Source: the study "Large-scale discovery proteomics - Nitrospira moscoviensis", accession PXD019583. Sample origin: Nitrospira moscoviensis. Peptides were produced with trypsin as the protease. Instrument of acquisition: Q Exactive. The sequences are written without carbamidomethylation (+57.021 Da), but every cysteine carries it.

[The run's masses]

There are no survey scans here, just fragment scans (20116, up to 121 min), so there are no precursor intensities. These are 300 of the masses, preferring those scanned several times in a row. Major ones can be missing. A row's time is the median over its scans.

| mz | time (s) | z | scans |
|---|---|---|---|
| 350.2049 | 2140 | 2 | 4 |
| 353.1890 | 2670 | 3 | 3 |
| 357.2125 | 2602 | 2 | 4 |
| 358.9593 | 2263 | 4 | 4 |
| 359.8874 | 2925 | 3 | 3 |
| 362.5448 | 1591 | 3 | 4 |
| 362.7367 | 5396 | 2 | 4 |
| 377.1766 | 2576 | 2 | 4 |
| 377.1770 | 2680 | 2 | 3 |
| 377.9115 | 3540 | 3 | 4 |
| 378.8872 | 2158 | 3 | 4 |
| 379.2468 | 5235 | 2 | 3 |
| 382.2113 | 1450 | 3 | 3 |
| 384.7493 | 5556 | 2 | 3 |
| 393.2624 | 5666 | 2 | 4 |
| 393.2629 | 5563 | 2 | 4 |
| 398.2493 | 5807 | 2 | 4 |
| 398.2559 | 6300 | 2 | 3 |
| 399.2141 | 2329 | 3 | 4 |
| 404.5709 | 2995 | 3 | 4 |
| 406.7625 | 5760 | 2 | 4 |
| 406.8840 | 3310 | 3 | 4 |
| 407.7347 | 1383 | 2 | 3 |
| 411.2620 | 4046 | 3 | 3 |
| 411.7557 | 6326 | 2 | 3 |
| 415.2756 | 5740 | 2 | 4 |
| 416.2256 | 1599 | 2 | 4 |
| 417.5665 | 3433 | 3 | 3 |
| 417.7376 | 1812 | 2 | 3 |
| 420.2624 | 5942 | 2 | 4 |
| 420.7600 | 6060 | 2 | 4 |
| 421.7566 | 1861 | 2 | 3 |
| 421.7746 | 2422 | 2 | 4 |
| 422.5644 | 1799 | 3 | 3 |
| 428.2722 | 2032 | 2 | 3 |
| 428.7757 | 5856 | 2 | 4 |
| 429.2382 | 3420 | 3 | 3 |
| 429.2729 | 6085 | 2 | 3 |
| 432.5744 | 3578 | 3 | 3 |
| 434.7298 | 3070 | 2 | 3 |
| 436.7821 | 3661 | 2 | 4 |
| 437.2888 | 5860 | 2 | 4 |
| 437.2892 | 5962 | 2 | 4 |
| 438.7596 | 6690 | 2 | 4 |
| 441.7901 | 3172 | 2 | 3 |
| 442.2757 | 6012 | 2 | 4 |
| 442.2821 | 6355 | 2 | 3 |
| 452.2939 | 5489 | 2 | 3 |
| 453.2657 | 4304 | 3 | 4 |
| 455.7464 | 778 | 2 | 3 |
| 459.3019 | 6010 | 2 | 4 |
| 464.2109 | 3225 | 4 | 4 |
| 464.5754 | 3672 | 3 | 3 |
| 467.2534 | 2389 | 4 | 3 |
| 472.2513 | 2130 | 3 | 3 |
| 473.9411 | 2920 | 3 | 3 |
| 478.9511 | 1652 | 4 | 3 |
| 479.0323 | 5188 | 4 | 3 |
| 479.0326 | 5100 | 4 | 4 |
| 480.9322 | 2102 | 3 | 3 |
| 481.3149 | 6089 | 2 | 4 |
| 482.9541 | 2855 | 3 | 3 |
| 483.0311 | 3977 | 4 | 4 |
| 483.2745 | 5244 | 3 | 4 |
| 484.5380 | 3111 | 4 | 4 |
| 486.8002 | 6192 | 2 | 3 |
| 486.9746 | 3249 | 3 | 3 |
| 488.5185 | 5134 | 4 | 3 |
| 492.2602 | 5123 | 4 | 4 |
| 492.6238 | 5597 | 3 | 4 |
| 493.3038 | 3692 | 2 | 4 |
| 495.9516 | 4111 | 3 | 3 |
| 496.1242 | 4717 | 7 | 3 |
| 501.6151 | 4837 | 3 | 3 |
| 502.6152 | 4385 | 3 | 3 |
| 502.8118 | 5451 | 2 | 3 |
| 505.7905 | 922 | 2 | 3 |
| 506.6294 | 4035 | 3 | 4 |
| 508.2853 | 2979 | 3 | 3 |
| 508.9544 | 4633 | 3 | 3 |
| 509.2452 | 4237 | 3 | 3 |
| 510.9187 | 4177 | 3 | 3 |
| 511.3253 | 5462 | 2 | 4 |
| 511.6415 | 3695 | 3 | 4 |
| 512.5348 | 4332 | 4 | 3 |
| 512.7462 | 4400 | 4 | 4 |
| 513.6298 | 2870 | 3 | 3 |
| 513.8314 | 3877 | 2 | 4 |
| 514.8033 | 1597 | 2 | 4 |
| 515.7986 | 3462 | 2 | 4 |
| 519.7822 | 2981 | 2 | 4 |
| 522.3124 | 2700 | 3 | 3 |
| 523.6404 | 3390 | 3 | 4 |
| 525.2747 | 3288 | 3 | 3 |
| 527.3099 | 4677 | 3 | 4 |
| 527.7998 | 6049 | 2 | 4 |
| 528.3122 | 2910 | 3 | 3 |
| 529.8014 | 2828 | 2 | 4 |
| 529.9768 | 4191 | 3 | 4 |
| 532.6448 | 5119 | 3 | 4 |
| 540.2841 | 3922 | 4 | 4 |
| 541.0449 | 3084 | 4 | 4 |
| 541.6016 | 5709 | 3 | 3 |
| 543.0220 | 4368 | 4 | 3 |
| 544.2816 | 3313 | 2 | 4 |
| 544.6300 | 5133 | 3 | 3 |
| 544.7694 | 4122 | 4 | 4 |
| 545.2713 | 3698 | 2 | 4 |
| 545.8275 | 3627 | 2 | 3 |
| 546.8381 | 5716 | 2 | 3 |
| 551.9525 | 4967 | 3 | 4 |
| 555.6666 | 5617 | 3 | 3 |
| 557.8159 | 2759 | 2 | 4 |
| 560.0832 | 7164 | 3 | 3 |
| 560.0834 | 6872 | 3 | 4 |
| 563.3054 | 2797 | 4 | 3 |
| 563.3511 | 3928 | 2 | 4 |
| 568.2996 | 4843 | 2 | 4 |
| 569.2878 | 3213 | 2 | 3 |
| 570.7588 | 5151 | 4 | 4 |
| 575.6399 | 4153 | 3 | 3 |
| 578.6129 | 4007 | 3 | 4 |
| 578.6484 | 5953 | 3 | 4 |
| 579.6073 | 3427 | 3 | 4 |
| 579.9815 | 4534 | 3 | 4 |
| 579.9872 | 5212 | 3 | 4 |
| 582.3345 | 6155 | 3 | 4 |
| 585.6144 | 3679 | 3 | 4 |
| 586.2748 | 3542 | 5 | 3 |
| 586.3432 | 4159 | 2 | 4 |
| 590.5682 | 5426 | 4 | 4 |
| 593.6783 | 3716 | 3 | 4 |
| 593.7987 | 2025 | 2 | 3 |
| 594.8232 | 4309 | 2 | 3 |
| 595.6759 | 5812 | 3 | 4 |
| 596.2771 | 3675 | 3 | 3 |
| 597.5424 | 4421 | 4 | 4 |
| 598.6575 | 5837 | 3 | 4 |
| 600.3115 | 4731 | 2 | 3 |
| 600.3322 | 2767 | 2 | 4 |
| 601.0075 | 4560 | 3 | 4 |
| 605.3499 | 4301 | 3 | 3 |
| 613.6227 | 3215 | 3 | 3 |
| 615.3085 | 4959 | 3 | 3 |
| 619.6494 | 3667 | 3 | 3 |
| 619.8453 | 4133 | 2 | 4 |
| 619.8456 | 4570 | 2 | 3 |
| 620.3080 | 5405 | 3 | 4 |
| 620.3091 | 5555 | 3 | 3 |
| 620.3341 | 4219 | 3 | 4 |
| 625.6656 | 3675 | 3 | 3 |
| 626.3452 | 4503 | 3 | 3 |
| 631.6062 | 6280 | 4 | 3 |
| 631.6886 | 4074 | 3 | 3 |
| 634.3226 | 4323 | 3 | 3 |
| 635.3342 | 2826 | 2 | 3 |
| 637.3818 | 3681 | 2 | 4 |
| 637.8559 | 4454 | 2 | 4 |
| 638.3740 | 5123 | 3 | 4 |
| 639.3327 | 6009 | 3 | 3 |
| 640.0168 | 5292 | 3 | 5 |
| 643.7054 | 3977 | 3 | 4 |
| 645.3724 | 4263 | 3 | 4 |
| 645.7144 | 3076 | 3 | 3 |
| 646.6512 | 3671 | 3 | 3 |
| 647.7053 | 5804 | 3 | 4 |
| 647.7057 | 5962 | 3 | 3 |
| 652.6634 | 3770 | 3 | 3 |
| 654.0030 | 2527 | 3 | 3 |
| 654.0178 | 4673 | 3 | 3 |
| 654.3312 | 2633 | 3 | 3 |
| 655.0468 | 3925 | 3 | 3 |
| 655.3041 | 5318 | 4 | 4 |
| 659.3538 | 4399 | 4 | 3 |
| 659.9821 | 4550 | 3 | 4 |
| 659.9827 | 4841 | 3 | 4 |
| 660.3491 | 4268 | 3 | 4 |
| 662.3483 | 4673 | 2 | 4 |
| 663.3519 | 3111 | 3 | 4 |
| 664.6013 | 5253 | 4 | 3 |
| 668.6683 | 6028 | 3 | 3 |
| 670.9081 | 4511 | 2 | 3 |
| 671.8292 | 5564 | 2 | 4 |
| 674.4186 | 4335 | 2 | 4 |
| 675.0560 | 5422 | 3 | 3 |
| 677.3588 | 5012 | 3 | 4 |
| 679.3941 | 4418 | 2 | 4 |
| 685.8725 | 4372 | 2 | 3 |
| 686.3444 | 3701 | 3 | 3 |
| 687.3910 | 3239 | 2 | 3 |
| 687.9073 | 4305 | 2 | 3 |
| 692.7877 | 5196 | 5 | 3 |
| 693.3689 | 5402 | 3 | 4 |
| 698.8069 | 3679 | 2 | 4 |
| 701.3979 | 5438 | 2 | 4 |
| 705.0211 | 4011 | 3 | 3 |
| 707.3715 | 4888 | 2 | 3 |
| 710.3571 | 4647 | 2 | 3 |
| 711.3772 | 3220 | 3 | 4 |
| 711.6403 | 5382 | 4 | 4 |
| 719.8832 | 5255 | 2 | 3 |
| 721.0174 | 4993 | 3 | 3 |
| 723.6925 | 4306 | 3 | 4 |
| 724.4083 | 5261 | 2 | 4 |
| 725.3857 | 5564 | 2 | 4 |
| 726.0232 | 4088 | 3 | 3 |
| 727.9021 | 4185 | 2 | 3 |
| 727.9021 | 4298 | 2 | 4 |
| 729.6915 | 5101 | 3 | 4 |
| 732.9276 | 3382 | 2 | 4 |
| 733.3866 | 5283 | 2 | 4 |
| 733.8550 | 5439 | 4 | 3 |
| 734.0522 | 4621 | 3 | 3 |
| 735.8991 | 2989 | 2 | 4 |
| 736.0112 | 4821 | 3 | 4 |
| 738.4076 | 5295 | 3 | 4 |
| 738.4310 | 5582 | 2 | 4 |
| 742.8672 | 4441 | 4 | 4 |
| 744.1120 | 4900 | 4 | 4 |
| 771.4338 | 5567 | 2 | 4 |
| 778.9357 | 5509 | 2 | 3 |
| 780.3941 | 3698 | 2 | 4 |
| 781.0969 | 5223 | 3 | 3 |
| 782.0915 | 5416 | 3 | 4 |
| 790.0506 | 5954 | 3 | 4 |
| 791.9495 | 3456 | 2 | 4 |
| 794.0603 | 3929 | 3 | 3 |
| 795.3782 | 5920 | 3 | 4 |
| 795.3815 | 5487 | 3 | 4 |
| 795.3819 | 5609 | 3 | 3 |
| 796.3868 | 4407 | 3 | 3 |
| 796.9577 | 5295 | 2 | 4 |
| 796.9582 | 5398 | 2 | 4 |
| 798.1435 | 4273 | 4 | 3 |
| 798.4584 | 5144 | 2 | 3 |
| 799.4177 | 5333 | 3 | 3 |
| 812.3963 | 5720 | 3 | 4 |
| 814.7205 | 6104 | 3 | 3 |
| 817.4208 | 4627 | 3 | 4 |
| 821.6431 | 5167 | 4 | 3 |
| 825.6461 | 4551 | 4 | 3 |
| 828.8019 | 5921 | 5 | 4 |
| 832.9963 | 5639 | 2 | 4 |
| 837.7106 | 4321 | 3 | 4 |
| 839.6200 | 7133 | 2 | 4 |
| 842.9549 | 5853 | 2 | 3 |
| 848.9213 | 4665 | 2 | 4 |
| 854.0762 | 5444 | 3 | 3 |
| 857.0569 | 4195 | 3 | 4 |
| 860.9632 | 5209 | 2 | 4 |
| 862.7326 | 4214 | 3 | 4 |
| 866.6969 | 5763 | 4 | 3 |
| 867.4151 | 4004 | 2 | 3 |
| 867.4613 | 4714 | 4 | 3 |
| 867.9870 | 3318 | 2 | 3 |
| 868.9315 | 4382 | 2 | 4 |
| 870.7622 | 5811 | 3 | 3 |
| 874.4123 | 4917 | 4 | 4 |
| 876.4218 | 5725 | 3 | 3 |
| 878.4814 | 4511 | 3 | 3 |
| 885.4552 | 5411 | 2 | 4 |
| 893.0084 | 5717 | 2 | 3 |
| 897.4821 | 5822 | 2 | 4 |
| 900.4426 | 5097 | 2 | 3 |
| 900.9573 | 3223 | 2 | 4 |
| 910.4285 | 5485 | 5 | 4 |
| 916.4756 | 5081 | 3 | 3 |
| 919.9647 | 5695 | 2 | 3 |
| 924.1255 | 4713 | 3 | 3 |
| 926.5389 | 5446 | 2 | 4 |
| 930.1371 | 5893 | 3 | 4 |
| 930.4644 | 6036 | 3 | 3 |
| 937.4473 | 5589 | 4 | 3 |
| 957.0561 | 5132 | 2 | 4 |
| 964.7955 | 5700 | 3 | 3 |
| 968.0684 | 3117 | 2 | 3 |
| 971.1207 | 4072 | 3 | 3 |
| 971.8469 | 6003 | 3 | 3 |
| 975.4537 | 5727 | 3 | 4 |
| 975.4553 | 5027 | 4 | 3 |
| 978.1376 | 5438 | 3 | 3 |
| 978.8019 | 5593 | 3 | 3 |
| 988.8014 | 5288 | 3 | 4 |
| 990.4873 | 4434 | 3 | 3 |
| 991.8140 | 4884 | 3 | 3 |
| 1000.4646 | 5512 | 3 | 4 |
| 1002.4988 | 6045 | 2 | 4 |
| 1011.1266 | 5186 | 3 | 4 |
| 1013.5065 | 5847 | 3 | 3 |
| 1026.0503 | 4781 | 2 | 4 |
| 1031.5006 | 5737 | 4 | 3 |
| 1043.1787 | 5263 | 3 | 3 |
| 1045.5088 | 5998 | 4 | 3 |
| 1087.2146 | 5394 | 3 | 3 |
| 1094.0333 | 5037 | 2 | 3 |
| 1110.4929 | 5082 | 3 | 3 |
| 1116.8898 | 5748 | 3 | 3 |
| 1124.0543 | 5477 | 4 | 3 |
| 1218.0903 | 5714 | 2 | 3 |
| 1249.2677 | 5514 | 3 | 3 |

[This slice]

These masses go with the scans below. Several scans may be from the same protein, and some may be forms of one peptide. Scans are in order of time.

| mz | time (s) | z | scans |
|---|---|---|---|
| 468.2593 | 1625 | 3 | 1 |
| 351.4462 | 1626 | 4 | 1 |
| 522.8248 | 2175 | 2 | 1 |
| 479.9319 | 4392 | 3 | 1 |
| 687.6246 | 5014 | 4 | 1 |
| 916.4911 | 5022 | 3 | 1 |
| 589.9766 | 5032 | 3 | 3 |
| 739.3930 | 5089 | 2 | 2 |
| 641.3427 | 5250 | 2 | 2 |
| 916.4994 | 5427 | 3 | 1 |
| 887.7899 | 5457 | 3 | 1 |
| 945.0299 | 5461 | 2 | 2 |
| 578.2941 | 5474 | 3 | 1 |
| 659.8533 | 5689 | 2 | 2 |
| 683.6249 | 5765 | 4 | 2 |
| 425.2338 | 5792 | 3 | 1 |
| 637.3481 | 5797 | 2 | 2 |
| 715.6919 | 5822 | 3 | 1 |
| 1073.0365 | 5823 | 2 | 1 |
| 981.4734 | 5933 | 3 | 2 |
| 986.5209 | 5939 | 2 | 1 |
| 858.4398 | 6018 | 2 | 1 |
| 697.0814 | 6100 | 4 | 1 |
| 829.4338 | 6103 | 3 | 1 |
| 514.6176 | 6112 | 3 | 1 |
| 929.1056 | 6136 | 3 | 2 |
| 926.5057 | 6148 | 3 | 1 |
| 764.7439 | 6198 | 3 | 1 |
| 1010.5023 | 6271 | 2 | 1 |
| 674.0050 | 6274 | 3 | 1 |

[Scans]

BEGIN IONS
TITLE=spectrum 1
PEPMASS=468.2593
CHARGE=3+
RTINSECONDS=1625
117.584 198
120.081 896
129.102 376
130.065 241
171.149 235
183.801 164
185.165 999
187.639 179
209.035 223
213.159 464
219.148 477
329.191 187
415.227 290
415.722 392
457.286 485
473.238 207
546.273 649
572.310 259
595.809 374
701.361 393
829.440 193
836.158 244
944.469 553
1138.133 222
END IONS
Putative peptide: LVVFDKEDKGPR (very high, 99%)
Ion assignments: y3 = 329.191 | y4 = 457.286 | y5 = 572.310 | y6 = 701.361 | y7 = 829.440 | y7++ = 415.227 | y8 = 944.469 | y9++ = 546.273 | y10++ = 595.809 | b2 = 213.159 | a2 = 185.165 | imm(F) = 120.081

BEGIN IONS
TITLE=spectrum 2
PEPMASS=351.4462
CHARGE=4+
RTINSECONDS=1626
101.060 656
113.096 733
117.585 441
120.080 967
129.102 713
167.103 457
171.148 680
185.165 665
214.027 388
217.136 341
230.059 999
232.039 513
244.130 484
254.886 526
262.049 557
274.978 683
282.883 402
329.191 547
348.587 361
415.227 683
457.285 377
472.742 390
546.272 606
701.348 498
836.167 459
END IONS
Same neutral mass as scan 1, in a different charge state and at about the same time. The peaks in common include scan 1's y3, y4, y6, y7++ and y9++.
Putative peptide: LVVFDKEDKGPR (very high, 99%)
Ion assignments: y3 = 329.191 | y4 = 457.285 | y6 = 701.348 | y7++ = 415.227 | y8++ = 472.742 | y9++ = 546.272 | a2 = 185.165 | imm(F) = 120.080

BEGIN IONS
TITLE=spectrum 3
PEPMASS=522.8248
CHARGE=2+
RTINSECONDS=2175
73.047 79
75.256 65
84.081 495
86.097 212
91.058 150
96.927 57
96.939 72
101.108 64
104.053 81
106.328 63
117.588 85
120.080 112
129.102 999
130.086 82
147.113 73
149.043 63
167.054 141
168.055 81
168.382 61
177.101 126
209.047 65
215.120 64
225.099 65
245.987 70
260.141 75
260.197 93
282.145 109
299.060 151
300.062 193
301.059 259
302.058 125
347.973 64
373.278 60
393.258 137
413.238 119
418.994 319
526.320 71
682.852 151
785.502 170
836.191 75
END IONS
Putative peptide: KMPTTILLK (high, 90%) / MKLVEAIIK (very low, 5%)
Different peptides fit this precursor.
Ion assignments (first sequence): y1 = 147.113 | y2 = 260.197 | y3 = 373.278 | y7 = 785.502 | y7++ = 393.258 | b2 = 260.141 | y1-H2O = 129.102 | y1-NH3 = 130.086 | a1 = 101.108 | imm(K-NH3) = 84.081 | imm(L/I) = 86.097 | imm(M) = 104.053

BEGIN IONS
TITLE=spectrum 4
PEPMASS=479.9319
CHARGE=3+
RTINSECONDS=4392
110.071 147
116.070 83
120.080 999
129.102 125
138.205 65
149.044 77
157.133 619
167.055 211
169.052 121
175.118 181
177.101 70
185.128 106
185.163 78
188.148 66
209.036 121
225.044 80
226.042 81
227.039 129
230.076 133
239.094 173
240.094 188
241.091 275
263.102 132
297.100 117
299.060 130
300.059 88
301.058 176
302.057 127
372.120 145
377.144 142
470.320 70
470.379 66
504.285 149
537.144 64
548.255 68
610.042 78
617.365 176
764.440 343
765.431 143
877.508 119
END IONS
Putative peptide: ALFDNLFLNSKR (very high, 99%)
Ion assignments: y1 = 175.118 | y4 = 504.285 | y5 = 617.365 | y6 = 764.440 | y7 = 877.508 | b2 = 185.128 | a2 = 157.133 | int DN = 230.076 | int FD = 263.102 | int FDN = 377.144 | imm(F) = 120.080

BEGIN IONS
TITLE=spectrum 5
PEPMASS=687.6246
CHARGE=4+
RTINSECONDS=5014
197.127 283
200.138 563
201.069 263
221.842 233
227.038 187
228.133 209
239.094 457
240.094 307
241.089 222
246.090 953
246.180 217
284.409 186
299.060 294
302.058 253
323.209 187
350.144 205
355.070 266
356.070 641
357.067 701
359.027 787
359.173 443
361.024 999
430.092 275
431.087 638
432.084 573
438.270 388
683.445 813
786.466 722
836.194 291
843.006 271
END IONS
Putative peptide: MNLLDM[Oxidation]ETVLPHDLINAKPVVAAVK (high, 90%)
Ion assignments: y2 = 246.180 | y7 = 683.445 | y15++ = 786.466 | y16++ = 843.006 | b2 = 246.090 | b3 = 359.173 | int PHD = 350.144 | int PVVAA = 438.270

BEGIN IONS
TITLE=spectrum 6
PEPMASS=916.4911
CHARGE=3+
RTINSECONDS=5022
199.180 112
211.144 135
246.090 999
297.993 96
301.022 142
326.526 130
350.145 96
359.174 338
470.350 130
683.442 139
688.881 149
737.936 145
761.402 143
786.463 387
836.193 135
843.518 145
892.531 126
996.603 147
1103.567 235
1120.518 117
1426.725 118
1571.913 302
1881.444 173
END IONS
The same neutral mass as scan 5, at another charge and at about the same time. The peaks in common include scan 5's b2, b3, y7 and y15++.
Putative peptide: MNLLDM[Oxidation]ETVLPHDLINAKPVVAAVK (high, 90%)
Ion assignments: y7 = 683.442 | y10 = 996.603 | y14++ = 737.936 | y15 = 1571.913 | y15++ = 786.463 | y17++ = 892.531 | b2 = 246.090 | b3 = 359.174 | int LP = 211.144 | int PHD = 350.145

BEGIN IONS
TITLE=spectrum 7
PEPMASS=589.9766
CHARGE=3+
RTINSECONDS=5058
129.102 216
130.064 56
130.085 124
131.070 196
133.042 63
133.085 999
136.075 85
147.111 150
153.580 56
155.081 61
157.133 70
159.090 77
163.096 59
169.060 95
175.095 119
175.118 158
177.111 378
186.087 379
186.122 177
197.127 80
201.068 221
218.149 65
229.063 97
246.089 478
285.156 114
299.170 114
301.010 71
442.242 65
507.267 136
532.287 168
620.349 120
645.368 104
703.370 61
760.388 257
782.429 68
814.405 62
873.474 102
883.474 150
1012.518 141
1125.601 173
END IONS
Putative peptide: MNVGQILETHLGWAAK (very high, 99%)
Ion assignments: y1 = 147.111 | y2 = 218.149 | y5 = 532.287 | y6 = 645.368 | y7 = 782.429 | y8 = 883.474 | y8++ = 442.242 | y9 = 1012.518 | y10 = 1125.601 | b2 = 246.089 | y1-H2O = 129.102 | y1-NH3 = 130.085 | b2-NH3 = 229.063 | int VGQ = 285.156 | int GQI = 299.170 | imm(W) = 159.090
Further peaks fit a co-eluting peptide: HGLQAILCIGESLAQR/3 at m/z 589.32, with y1 = 175.118 | b5 = 507.267 | b6 = 620.349 | y6 = 703.370 | y7 = 760.388 | y8 = 873.474

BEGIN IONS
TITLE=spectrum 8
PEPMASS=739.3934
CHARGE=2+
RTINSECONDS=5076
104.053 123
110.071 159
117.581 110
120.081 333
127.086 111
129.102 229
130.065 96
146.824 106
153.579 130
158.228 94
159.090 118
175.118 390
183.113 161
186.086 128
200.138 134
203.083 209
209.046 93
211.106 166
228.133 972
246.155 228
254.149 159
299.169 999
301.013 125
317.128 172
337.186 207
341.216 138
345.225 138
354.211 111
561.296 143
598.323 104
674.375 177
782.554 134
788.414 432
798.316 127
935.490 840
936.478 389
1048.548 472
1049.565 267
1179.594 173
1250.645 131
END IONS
Putative peptide: LNAMLFNLSEVAR (very high, 99%)
Ion assignments: y1 = 175.118 | y2 = 246.155 | y3 = 345.225 | y5 = 561.296 | y6 = 674.375 | y7 = 788.414 | y8 = 935.490 | y11 = 1250.645 | b2 = 228.133 | b3 = 299.169 | b2-NH3 = 211.106 | a2 = 200.138 | int NA = 186.086 | int AM = 203.083 | int NAM = 317.128 | imm(M) = 104.053 | imm(F) = 120.081

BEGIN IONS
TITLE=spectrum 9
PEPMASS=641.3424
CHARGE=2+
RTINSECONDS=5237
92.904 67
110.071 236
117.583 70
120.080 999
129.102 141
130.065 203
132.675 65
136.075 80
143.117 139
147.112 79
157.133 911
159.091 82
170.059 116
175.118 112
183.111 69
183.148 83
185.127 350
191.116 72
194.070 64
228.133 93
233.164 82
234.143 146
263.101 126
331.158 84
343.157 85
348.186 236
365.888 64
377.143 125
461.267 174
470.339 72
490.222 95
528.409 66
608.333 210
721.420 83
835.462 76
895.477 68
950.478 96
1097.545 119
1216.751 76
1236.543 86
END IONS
Against scan 4, this peptide measures about 156.10 Da lighter. Recurring here: scan 4's b2. Moved by the same mass: scan 4's y4 to 348.186 (y3 here), y5 to 461.267 (y4 here), y6 to 608.333 (y5 here), y7 to 721.420 (y6 here).
Putative peptide: ALFDNLFLNSK (very high, 99%)
Ion assignments: y1 = 147.112 | y2 = 234.143 | y3 = 348.186 | y4 = 461.267 | y5 = 608.333 | y6 = 721.420 | y7 = 835.462 | y8 = 950.478 | y9 = 1097.545 | b2 = 185.127 | y1-H2O = 129.102 | y3-NH3 = 331.158 | a2 = 157.133 | int NL = 228.133 | int FD = 263.101 | int DNL = 343.157 | int FDN = 377.143 | imm(F) = 120.080

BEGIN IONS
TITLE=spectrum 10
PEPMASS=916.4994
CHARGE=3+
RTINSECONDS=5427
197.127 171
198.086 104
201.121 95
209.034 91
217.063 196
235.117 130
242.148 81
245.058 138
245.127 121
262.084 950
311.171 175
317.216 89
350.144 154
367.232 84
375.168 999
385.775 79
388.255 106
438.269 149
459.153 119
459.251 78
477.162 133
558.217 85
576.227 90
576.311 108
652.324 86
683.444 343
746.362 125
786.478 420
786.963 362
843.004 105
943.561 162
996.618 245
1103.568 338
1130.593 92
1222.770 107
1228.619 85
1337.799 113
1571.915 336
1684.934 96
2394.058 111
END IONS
Same neutral mass as scan 5, at another charge, but 7 min later. A modification may sit on another residue here, which would move the fragments between the two sites. Recurring here: that scan's y7, y15++ and y16++.
Putative peptide: M[Oxidation]NLLDMETVLPHDLINAKPVVAAVK (high, 90%)
Ion assignments: y3 = 317.216 | y4 = 388.255 | y7 = 683.444 | y10 = 996.618 | y12 = 1222.770 | y13 = 1337.799 | y15 = 1571.915 | y15++ = 786.478 | y16++ = 843.004 | b2 = 262.084 | b3 = 375.168 | b2-CH4SO = 198.086 | b2-NH3 = 245.058 | b3-CH4SO = 311.171 | int PV = 197.127 | int TV = 201.121 | int PH = 235.117 | int VAA = 242.148 | int PHD = 350.144 | int PVVA = 367.232 | int PVVAA = 438.269 | int DMET = 477.162 | int PHDLI = 576.311

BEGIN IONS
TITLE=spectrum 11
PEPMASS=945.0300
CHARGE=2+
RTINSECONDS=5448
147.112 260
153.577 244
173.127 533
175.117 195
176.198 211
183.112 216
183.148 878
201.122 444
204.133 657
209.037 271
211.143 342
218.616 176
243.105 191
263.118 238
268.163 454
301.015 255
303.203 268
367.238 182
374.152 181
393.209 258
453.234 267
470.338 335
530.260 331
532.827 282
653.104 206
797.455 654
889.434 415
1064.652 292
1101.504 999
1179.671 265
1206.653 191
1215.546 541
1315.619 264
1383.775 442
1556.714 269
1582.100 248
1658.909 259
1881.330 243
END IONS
Putative peptide: [Gln->pyro-Glu]-QAIPLGFDQRPLGPLVGK (high, 90%)
Ion assignments: y1 = 147.112 | y2 = 204.133 | y3 = 303.203 | y10 = 1064.652 | y10++ = 532.827 | y11 = 1179.671 | y13 = 1383.775 | y15++ = 797.455 | b4 = 393.209 | a3 = 268.163 | int PLGFD = 530.260

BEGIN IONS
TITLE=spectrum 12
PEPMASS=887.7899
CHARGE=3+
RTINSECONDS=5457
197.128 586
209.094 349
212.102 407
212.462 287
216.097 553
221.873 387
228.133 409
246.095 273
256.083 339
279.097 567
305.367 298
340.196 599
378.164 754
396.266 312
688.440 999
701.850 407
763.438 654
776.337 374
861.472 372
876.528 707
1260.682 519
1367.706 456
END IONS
Putative peptide: no confident match

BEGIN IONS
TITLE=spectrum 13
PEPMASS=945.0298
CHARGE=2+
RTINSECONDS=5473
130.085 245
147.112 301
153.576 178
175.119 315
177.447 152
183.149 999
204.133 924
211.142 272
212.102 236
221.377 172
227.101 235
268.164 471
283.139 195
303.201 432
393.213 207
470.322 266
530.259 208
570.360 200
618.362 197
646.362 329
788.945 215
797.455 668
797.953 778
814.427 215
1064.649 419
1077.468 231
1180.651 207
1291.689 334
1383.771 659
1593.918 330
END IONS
The same precursor as scan 11 and at about the same time. Shared peaks include scan 11's b4, y1, y2, y3, y10, y13 and y15++.
Putative peptide: [Gln->pyro-Glu]-QAIPLGFDQRPLGPLVGK (high, 90%)
Ion assignments: y1 = 147.112 | y2 = 204.133 | y3 = 303.201 | y6 = 570.360 | y10 = 1064.649 | y13 = 1383.771 | y15 = 1593.918 | y15++ = 797.455 | b4 = 393.213 | y1-NH3 = 130.085 | y15-NH3++ = 788.945 | a3 = 268.164 | int IP-CO = 183.149 | int IP = 211.142 | int PLGFD = 530.259 | y15++ isotope = 797.953

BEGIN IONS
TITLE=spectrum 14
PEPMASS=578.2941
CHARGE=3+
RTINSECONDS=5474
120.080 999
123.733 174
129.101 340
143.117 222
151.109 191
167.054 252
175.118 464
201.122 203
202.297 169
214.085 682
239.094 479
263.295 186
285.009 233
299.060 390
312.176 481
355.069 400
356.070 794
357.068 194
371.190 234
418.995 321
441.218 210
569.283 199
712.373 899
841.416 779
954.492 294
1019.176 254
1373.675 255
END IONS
Putative peptide: FM[Oxidation]ALADLLEGTLEHR isolated at M+1 (high, 90%)
Ion assignments: y1 = 175.118 | y2 = 312.176 | y3 = 441.218 | y6 = 712.373 | y7 = 841.416 | y8 = 954.492 | int ALAD = 371.190 | imm(F) = 120.080

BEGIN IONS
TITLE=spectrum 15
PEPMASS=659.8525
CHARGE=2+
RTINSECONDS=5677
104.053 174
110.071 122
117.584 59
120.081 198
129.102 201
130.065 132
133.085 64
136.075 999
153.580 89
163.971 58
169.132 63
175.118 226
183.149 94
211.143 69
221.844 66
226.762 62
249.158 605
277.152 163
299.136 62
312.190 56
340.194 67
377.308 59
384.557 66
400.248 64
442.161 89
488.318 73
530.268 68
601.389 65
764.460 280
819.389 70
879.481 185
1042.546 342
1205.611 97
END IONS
Putative peptide: LYYDYLSLLR (very high, 99%)
Ion assignments: y1 = 175.118 | y4 = 488.318 | y6 = 764.460 | y7 = 879.481 | y8 = 1042.546 | y9 = 1205.611 | b2 = 277.152 | a2 = 249.158 | int YYD = 442.161 | imm(Y) = 136.075

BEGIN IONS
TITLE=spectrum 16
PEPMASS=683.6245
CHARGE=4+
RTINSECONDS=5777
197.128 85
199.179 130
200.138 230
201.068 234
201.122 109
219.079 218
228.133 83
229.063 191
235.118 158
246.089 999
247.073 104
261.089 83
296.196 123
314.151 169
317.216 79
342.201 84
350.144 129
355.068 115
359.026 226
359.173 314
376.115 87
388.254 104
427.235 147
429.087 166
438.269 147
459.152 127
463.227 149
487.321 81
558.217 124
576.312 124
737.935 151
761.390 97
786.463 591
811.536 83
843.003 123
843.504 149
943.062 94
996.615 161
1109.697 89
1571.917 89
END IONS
Relative to scan 6, the neutral mass is about 15.98 Da lighter. The peaks in common include that scan's b2, b3, y10, y14++, y15 and y15++.
Putative peptide: MNLLDMETVLPHDLINAKPVVAAVK (very high, 99%)
Ion assignments: y3 = 317.216 | y4 = 388.254 | y5 = 487.321 | y8 = 811.536 | y10 = 996.615 | y11 = 1109.697 | y14++ = 737.935 | y15 = 1571.917 | y15++ = 786.463 | y16++ = 843.003 | y18++ = 943.062 | b2 = 246.089 | b3 = 359.173 | b2-NH3 = 229.063 | int PV = 197.128 | int AK = 200.138 | int TV = 201.122 | int DM-CO = 219.079 | int NL = 228.133 | int PH = 235.118 | int DM = 247.073 | int ME = 261.089 | int PVV = 296.196 | int LLD = 342.201 | int PHD = 350.144 | int DME = 376.115 | int PVVAA = 438.269 | int LPHD = 463.227 | int PHDLI = 576.312 | y16++ isotope = 843.504

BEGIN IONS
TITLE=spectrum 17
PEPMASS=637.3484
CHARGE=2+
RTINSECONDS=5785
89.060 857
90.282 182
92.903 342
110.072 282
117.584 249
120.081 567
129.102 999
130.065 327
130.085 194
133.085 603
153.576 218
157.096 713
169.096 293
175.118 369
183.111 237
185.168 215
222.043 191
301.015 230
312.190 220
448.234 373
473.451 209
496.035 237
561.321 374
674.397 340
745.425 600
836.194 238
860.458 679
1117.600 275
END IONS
Putative peptide: GVSGLDALLAAMR (very high, 99%)
Ion assignments: y1 = 175.118 | y4 = 448.234 | y5 = 561.321 | y6 = 674.397 | y7 = 745.425 | y8 = 860.458 | y11 = 1117.600 | b2 = 157.096 | a2 = 129.102

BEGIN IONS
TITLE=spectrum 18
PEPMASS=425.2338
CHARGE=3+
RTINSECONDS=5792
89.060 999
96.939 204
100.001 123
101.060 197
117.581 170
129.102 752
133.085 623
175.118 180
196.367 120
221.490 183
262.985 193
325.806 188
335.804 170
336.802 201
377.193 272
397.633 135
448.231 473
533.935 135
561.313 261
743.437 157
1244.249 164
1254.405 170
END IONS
Same neutral mass as scan 17, at another charge and at about the same time. The peaks in common include scan 17's y1, y4 and y5.
Putative peptide: GVSGLDALLAAMR (high, 90%)
Ion assignments: y1 = 175.118 | y3 = 377.193 | y4 = 448.231 | y5 = 561.313 | a2 = 129.102

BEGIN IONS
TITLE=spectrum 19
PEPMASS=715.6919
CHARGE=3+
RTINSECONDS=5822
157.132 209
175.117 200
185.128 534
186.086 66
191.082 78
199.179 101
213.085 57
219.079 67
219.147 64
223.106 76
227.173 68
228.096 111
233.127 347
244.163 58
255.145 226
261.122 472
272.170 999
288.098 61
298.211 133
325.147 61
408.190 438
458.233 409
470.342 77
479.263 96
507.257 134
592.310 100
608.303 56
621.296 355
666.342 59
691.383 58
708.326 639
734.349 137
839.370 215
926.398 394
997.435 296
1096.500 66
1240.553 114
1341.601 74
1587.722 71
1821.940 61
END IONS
Putative peptide: LAIPYFVTGSVASMSYGEPR (very high, 99%)
Ion assignments: y1 = 175.117 | y2 = 272.170 | y4 = 458.233 | y5 = 621.296 | y6 = 708.326 | y7 = 839.370 | y8 = 926.398 | y9 = 997.435 | y10 = 1096.500 | y12 = 1240.553 | y13 = 1341.601 | y15 = 1587.722 | b2 = 185.128 | b3 = 298.211 | y2-NH3 = 255.145 | a2 = 157.132 | int SM-CO = 191.082 | int SM = 219.079 | int PY-CO = 233.127 | int PY = 261.122 | int PYF = 408.190 | int PYFV = 507.257 | int PYFVT = 608.303

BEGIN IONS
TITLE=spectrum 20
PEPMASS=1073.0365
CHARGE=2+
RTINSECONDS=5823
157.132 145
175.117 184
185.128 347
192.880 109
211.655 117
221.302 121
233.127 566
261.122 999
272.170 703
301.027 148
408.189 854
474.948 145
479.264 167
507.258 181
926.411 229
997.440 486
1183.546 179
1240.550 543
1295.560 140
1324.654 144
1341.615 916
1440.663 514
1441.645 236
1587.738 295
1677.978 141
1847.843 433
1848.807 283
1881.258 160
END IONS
The same neutral mass as scan 19, in a different charge state and at about the same time. Shared peaks include scan 19's b2, y1, y2, y8, y9, y12, y13 and y15.
Putative peptide: LAIPYFVTGSVASMSYGEPR (very high, 99%)
Ion assignments: y1 = 175.117 | y2 = 272.170 | y8 = 926.411 | y9 = 997.440 | y11 = 1183.546 | y12 = 1240.550 | y13 = 1341.615 | y14 = 1440.663 | y15 = 1587.738 | y17 = 1847.843 | b2 = 185.128 | a2 = 157.132 | int PY-CO = 233.127 | int PY = 261.122 | int PYF = 408.189 | int PYFV = 507.258

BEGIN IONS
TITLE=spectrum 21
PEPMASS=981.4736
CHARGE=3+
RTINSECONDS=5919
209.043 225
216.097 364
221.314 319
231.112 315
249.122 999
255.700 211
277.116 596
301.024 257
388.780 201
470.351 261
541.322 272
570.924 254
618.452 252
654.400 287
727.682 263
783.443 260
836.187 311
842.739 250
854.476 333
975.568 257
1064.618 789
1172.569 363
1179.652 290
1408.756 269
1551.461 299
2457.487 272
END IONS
Putative peptide: EFFSSSQLSQFMDQTNPLAEITHKR isolated at M+1 (high, 85%)
Ion assignments: y4 = 541.322 | y5 = 654.400 | y6 = 783.443 | y7 = 854.476 | y9 = 1064.618 | y20++ = 1172.569 | b2 = 277.116 | a2 = 249.122 | int SQ = 216.097

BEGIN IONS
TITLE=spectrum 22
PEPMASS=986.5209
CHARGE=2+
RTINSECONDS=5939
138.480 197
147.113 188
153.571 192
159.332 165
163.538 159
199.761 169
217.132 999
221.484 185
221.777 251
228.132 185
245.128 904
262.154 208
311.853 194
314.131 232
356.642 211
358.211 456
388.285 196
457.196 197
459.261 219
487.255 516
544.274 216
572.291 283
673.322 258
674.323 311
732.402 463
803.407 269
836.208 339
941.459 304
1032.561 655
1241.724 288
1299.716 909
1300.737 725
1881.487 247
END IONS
Putative peptide: GEPFLEPGLPESFNVLVK (low, 60%)
Ion assignments: y1 = 147.113 | y9 = 1032.561 | y12 = 1299.716 | b5 = 544.274 | b6 = 673.322

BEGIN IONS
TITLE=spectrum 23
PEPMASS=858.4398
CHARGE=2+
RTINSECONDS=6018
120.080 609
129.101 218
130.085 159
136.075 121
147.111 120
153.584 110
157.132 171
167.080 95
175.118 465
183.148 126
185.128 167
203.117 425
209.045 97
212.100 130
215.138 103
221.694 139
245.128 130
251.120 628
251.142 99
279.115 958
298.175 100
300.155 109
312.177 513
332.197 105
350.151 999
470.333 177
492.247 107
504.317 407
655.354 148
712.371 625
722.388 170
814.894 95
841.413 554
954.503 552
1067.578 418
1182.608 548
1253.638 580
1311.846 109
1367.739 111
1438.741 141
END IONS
Putative peptide: FMALADLLEGTLEHR (very high, 99%)
Ion assignments: y1 = 175.118 | y2 = 312.177 | y5 = 655.354 | y6 = 712.371 | y7 = 841.413 | y8 = 954.503 | y9 = 1067.578 | y10 = 1182.608 | y11 = 1253.638 | b2 = 279.115 | b3 = 350.151 | a2 = 251.120 | int AL-CO = 157.132 | int AL = 185.128 | int TL = 215.138 | int LAD = 300.155 | imm(F) = 120.080

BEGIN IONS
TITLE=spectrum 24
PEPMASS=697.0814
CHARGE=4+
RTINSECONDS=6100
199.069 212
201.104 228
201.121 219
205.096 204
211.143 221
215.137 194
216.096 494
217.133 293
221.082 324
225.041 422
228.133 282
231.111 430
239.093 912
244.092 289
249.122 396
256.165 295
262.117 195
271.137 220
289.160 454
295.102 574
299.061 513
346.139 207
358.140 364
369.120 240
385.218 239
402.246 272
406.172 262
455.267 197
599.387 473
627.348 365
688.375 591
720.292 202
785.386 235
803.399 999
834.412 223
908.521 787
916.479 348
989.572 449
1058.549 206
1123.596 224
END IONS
Putative peptide: EFFSSSQLSQFMDQTNPLAEITHK (low, 60%)
Ion assignments: y3 = 385.218 | y5 = 627.348 | y8 = 908.521 | y10 = 1123.596 | b3-H2O = 406.172 | a2 = 249.122
Further peaks fit a co-eluting peptide: GFGFVEMSSDSEAQAAIAALNGTQLGGR/4 at m/z 696.83, with b2 = 205.096 | b3 = 262.117 | y3 = 289.160 | y4 = 402.246 | y7 = 688.375

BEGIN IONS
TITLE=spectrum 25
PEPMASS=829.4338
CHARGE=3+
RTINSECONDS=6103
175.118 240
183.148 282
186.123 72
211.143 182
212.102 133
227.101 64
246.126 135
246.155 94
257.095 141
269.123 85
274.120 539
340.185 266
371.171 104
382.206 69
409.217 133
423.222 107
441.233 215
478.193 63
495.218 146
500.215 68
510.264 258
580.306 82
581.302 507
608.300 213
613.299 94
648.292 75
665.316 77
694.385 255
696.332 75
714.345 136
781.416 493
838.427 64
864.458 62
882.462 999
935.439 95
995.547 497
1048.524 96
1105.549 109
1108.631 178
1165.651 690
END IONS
Putative peptide: ICPIETPEGPNIGLITSLATYAR (very high, 99%)
Ion assignments: y1 = 175.118 | y2 = 246.155 | y3 = 409.217 | y4 = 510.264 | y5 = 581.302 | y6 = 694.385 | y7 = 781.416 | y8 = 882.462 | y9 = 995.547 | y10 = 1108.631 | y11 = 1165.651 | b2 = 274.120 | b3 = 371.171 | b5 = 613.299 | b6 = 714.345 | y7-H2O++ = 382.206 | y8-H2O = 864.458 | b6-H2O = 696.332 | a2 = 246.126 | int PI-CO = 183.148 | int PI = 211.143 | int PN = 212.102 | int PE = 227.101 | int GPN = 269.123 | int PIE = 340.185 | int PIET = 441.233 | int PEGPN = 495.218 | int CPIE = 500.215 | int PEGPNI = 608.300

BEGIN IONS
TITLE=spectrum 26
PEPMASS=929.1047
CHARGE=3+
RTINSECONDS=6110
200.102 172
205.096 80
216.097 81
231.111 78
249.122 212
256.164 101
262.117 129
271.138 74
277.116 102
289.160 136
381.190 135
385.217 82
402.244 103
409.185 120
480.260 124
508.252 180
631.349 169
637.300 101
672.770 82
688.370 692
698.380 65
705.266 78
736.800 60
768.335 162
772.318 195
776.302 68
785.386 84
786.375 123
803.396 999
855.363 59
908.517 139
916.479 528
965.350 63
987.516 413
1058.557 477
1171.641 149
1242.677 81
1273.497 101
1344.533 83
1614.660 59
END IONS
Putative peptide: GFGFVEMSSDSEAQAAIAALNGTQLGGR isolated at M+1 (high, 90%)
Ion assignments: y3 = 289.160 | y4 = 402.244 | y6 = 631.349 | y7 = 688.370 | b2 = 205.096 | b3 = 262.117 | b4 = 409.185 | b5 = 508.252 | b6 = 637.300 | b7 = 768.335 | b8 = 855.363 | b12 = 1273.497 | b13 = 1344.533 | b16 = 1614.660 | y4-NH3 = 385.217 | y8-NH3 = 785.386 | a4 = 381.190 | a5 = 480.260 | int AAI = 256.164 | int AQA = 271.138

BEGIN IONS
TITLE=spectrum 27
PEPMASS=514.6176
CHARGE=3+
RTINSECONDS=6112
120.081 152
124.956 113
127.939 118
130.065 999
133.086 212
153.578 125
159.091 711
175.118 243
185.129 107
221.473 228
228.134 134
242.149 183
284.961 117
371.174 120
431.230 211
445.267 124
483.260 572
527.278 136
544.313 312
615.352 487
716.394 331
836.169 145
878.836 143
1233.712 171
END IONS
Putative peptide: LGLQDIWTAIQQR (very high, 99%)
Ion assignments: y1 = 175.118 | y3 = 431.230 | y4 = 544.313 | y5 = 615.352 | y6 = 716.394 | b5 = 527.278 | imm(W) = 159.091

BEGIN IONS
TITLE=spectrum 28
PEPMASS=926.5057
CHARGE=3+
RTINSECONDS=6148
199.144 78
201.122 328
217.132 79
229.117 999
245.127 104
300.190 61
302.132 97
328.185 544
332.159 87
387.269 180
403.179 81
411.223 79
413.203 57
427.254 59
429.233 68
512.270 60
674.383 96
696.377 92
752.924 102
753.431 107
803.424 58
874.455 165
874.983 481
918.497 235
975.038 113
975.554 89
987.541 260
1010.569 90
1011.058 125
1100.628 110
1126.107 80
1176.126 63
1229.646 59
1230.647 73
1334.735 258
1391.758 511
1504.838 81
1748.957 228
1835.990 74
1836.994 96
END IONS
Putative peptide: VEVVTTEALSPFIGPHILAEATDVLR (very high, 99%)
Ion assignments: y3 = 387.269 | y6 = 674.383 | y7 = 803.424 | y8 = 874.455 | y9 = 987.541 | y10 = 1100.628 | y12 = 1334.735 | y13 = 1391.758 | y13++ = 696.377 | y14 = 1504.838 | y14++ = 752.924 | y16 = 1748.957 | y16++ = 874.983 | y17 = 1835.990 | y17++ = 918.497 | y18++ = 975.038 | y19++ = 1010.569 | y22++ = 1176.126 | b2 = 229.117 | b3 = 328.185 | b4 = 427.254 | a2 = 201.122 | a3 = 300.190 | int VV = 199.144 | int PF-CO = 217.132 | int PF = 245.127 | int TEA = 302.132 | int SPF = 332.159 | int TTEA = 403.179 | int EVVT = 429.233 | y14++ isotope = 753.431 | y17 isotope = 1836.994

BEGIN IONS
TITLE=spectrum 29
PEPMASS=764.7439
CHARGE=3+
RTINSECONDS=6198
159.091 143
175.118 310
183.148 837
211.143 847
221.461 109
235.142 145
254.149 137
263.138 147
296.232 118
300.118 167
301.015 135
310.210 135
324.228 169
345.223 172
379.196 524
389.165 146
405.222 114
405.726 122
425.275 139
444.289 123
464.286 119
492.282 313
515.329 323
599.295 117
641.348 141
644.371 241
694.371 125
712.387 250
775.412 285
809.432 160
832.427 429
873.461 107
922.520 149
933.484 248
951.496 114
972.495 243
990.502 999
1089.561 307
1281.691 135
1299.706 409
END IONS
Putative peptide: [Gln->pyro-Glu]-QAVPLITSEAPLVGTGMEAVVAR (very high, 99%)
Ion assignments: y1 = 175.118 | y3 = 345.223 | y4 = 444.289 | y5 = 515.329 | y6 = 644.371 | y7 = 775.412 | y8 = 832.427 | y9 = 933.484 | y10 = 990.502 | y11 = 1089.561 | y13 = 1299.706 | b4 = 379.196 | b5 = 492.282 | y10-H2O = 972.495 | y13-H2O = 1281.691 | y13-H2O++ = 641.348 | a3 = 254.149 | a5 = 464.286 | int PL-CO = 183.148 | int PL = 211.143 | int VPL = 310.210 | int PLI = 324.228 | int TSEA = 389.165 | int PLIT = 425.275

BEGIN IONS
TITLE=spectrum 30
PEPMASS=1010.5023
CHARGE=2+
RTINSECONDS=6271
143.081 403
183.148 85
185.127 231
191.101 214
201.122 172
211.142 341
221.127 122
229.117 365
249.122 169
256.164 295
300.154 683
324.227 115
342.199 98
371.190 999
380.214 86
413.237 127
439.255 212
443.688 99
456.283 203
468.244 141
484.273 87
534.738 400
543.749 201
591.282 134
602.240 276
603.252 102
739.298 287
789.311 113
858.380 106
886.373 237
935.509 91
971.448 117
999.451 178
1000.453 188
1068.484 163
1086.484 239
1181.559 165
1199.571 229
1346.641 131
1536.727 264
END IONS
Putative peptide: AALDLPPEYDHFLSLFTA (high, 90%)
Ion assignments: y2 = 191.101 | y13 = 1536.727 | b2 = 143.081 | b3 = 256.164 | b4 = 371.190 | b5 = 484.273 | int ALD = 300.154 | int LDL = 342.199 | int ALDL = 413.237 | int LDLP = 439.255 | int PPEYD = 602.240 | int PPEYDH = 739.298 | int PEYDHF = 789.311

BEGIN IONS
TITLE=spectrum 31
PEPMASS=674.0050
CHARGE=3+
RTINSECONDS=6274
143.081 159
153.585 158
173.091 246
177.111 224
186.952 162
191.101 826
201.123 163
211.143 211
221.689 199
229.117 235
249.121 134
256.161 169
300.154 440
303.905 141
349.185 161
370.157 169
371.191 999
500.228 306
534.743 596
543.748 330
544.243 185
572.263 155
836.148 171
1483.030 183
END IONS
Same neutral mass as scan 30, at another charge and at about the same time. Recurring here: that scan's b2, b3, b4 and y2.
Putative peptide: AALDLPPEYDHFLSLFTA (low, 60%)
Ion assignments: y2 = 191.101 | b2 = 143.081 | b3 = 256.161 | b4 = 371.191 | y2-H2O = 173.091 | int ALD = 300.154

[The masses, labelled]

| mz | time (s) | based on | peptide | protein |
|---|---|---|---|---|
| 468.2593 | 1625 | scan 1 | LVVFDKEDKGPR | rpoB |
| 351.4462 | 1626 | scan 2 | LVVFDKEDKGPR | rpoB |
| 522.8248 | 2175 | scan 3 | KMPTTILLK | rpoB |
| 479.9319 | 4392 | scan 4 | ALFDNLFLNSKR | rpoB |
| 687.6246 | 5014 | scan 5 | MNLLDM[Oxidation]ETVLPHDLINAKPVVAAVK | rpoB |
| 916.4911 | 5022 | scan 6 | MNLLDM[Oxidation]ETVLPHDLINAKPVVAAVK | rpoB |
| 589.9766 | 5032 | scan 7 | MNVGQILETHLGWAAK | rpoB |
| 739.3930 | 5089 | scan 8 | LNAMLFNLSEVAR | Uncharacterized protein (A0A0K2GJ28) |
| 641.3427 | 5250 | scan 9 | ALFDNLFLNSK | rpoB |
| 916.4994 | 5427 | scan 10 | M[Oxidation]NLLDMETVLPHDLINAKPVVAAVK | rpoB |
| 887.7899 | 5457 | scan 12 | no label | - |
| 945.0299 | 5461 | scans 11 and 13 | [Gln->pyro-Glu]-QAIPLGFDQRPLGPLVGK | Metallo-beta-lactamase domain-containing protein (A0A0K2GIW5) |
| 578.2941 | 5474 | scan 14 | FM[Oxidation]ALADLLEGTLEHR isolated at M+1 | Polymerase nucleotidyl transferase domain-containing protein (A0A0K2GG52) |
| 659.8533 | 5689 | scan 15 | LYYDYLSLLR | Metallo-beta-lactamase domain-containing protein (A0A0K2GIW5) |
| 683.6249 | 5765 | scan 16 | MNLLDMETVLPHDLINAKPVVAAVK | rpoB |
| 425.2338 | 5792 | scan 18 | GVSGLDALLAAMR | Uncharacterized protein (A0A0K2GJ28) |
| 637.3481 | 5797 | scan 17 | GVSGLDALLAAMR | Uncharacterized protein (A0A0K2GJ28) |
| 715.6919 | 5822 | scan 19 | LAIPYFVTGSVASMSYGEPR | Nucleotidyltransferase (A0A0K2GDI5) |
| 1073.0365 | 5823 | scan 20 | LAIPYFVTGSVASMSYGEPR | Nucleotidyltransferase (A0A0K2GDI5) |
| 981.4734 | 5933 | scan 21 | EFFSSSQLSQFMDQTNPLAEITHKR isolated at M+1 | rpoB |
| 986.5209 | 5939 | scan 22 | GEPFLEPGLPESFNVLVK (uncertain) | rpoB, if the peptide is right |
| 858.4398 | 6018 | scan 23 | FMALADLLEGTLEHR | Polymerase nucleotidyl transferase domain-containing protein (A0A0K2GG52) |
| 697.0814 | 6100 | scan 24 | EFFSSSQLSQFMDQTNPLAEITHK (uncertain) | rpoB, if the peptide is right |
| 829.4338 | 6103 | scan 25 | ICPIETPEGPNIGLITSLATYAR | rpoB |
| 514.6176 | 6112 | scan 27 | LGLQDIWTAIQQR | Nucleotidyltransferase (A0A0K2GDI5) |
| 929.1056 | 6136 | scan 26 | GFGFVEMSSDSEAQAAIAALNGTQLGGR isolated at M+1 | rbpA |
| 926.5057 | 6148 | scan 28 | VEVVTTEALSPFIGPHILAEATDVLR | a variant or close relative of Polymerase nucleotidyl transferase domain-containing protein (A0A0K2GG52) |
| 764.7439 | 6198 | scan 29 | [Gln->pyro-Glu]-QAVPLITSEAPLVGTGMEAVVAR | rpoB |
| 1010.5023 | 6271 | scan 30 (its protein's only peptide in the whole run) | AALDLPPEYDHFLSLFTA | Uncharacterized protein (A0A0K2G7L1) (rests on one peptide) |
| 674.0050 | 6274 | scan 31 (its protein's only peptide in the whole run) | AALDLPPEYDHFLSLFTA (uncertain) | Uncharacterized protein (A0A0K2G7L1), if the peptide is right (rests on one peptide) |

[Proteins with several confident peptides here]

- Scans 1, 2, 3, 4, 5, 6, 7, 9, 10, 16, 21, 25 and 29: 9 peptides of DNA-directed RNA polymerase subunit beta (rpoB, A0A0K2GAJ6). These scans cover residues 106-117, 209-217, 390-401, 486-535, 565-587, 695-717 and 1135-1150 of its 1318 residues. Scans 22 and 24 may belong here too.
- Scans 8, 17 and 18: 2 peptides of Uncharacterized protein (NITMOv2_4505, A0A0K2GJ28). These scans cover residues 87-99 and 404-416 of its 421 residues.
- Scans 11, 13 and 15: 2 peptides of Metallo-beta-lactamase domain-containing protein (NITMOv2_4524, A0A0K2GIW5). These scans cover residues 136-153 and 297-306 of its 542 residues.
- Scans 14, 23 and 28: 2 peptides of Polymerase nucleotidyl transferase domain-containing protein (NITMOv2_3208, A0A0K2GG52) or of its close relatives.
- Scans 19, 20 and 27: 2 peptides of Nucleotidyltransferase (NITMOv2_2600, A0A0K2GDI5). These scans cover residues 17-36 and 172-184 of its 189 residues.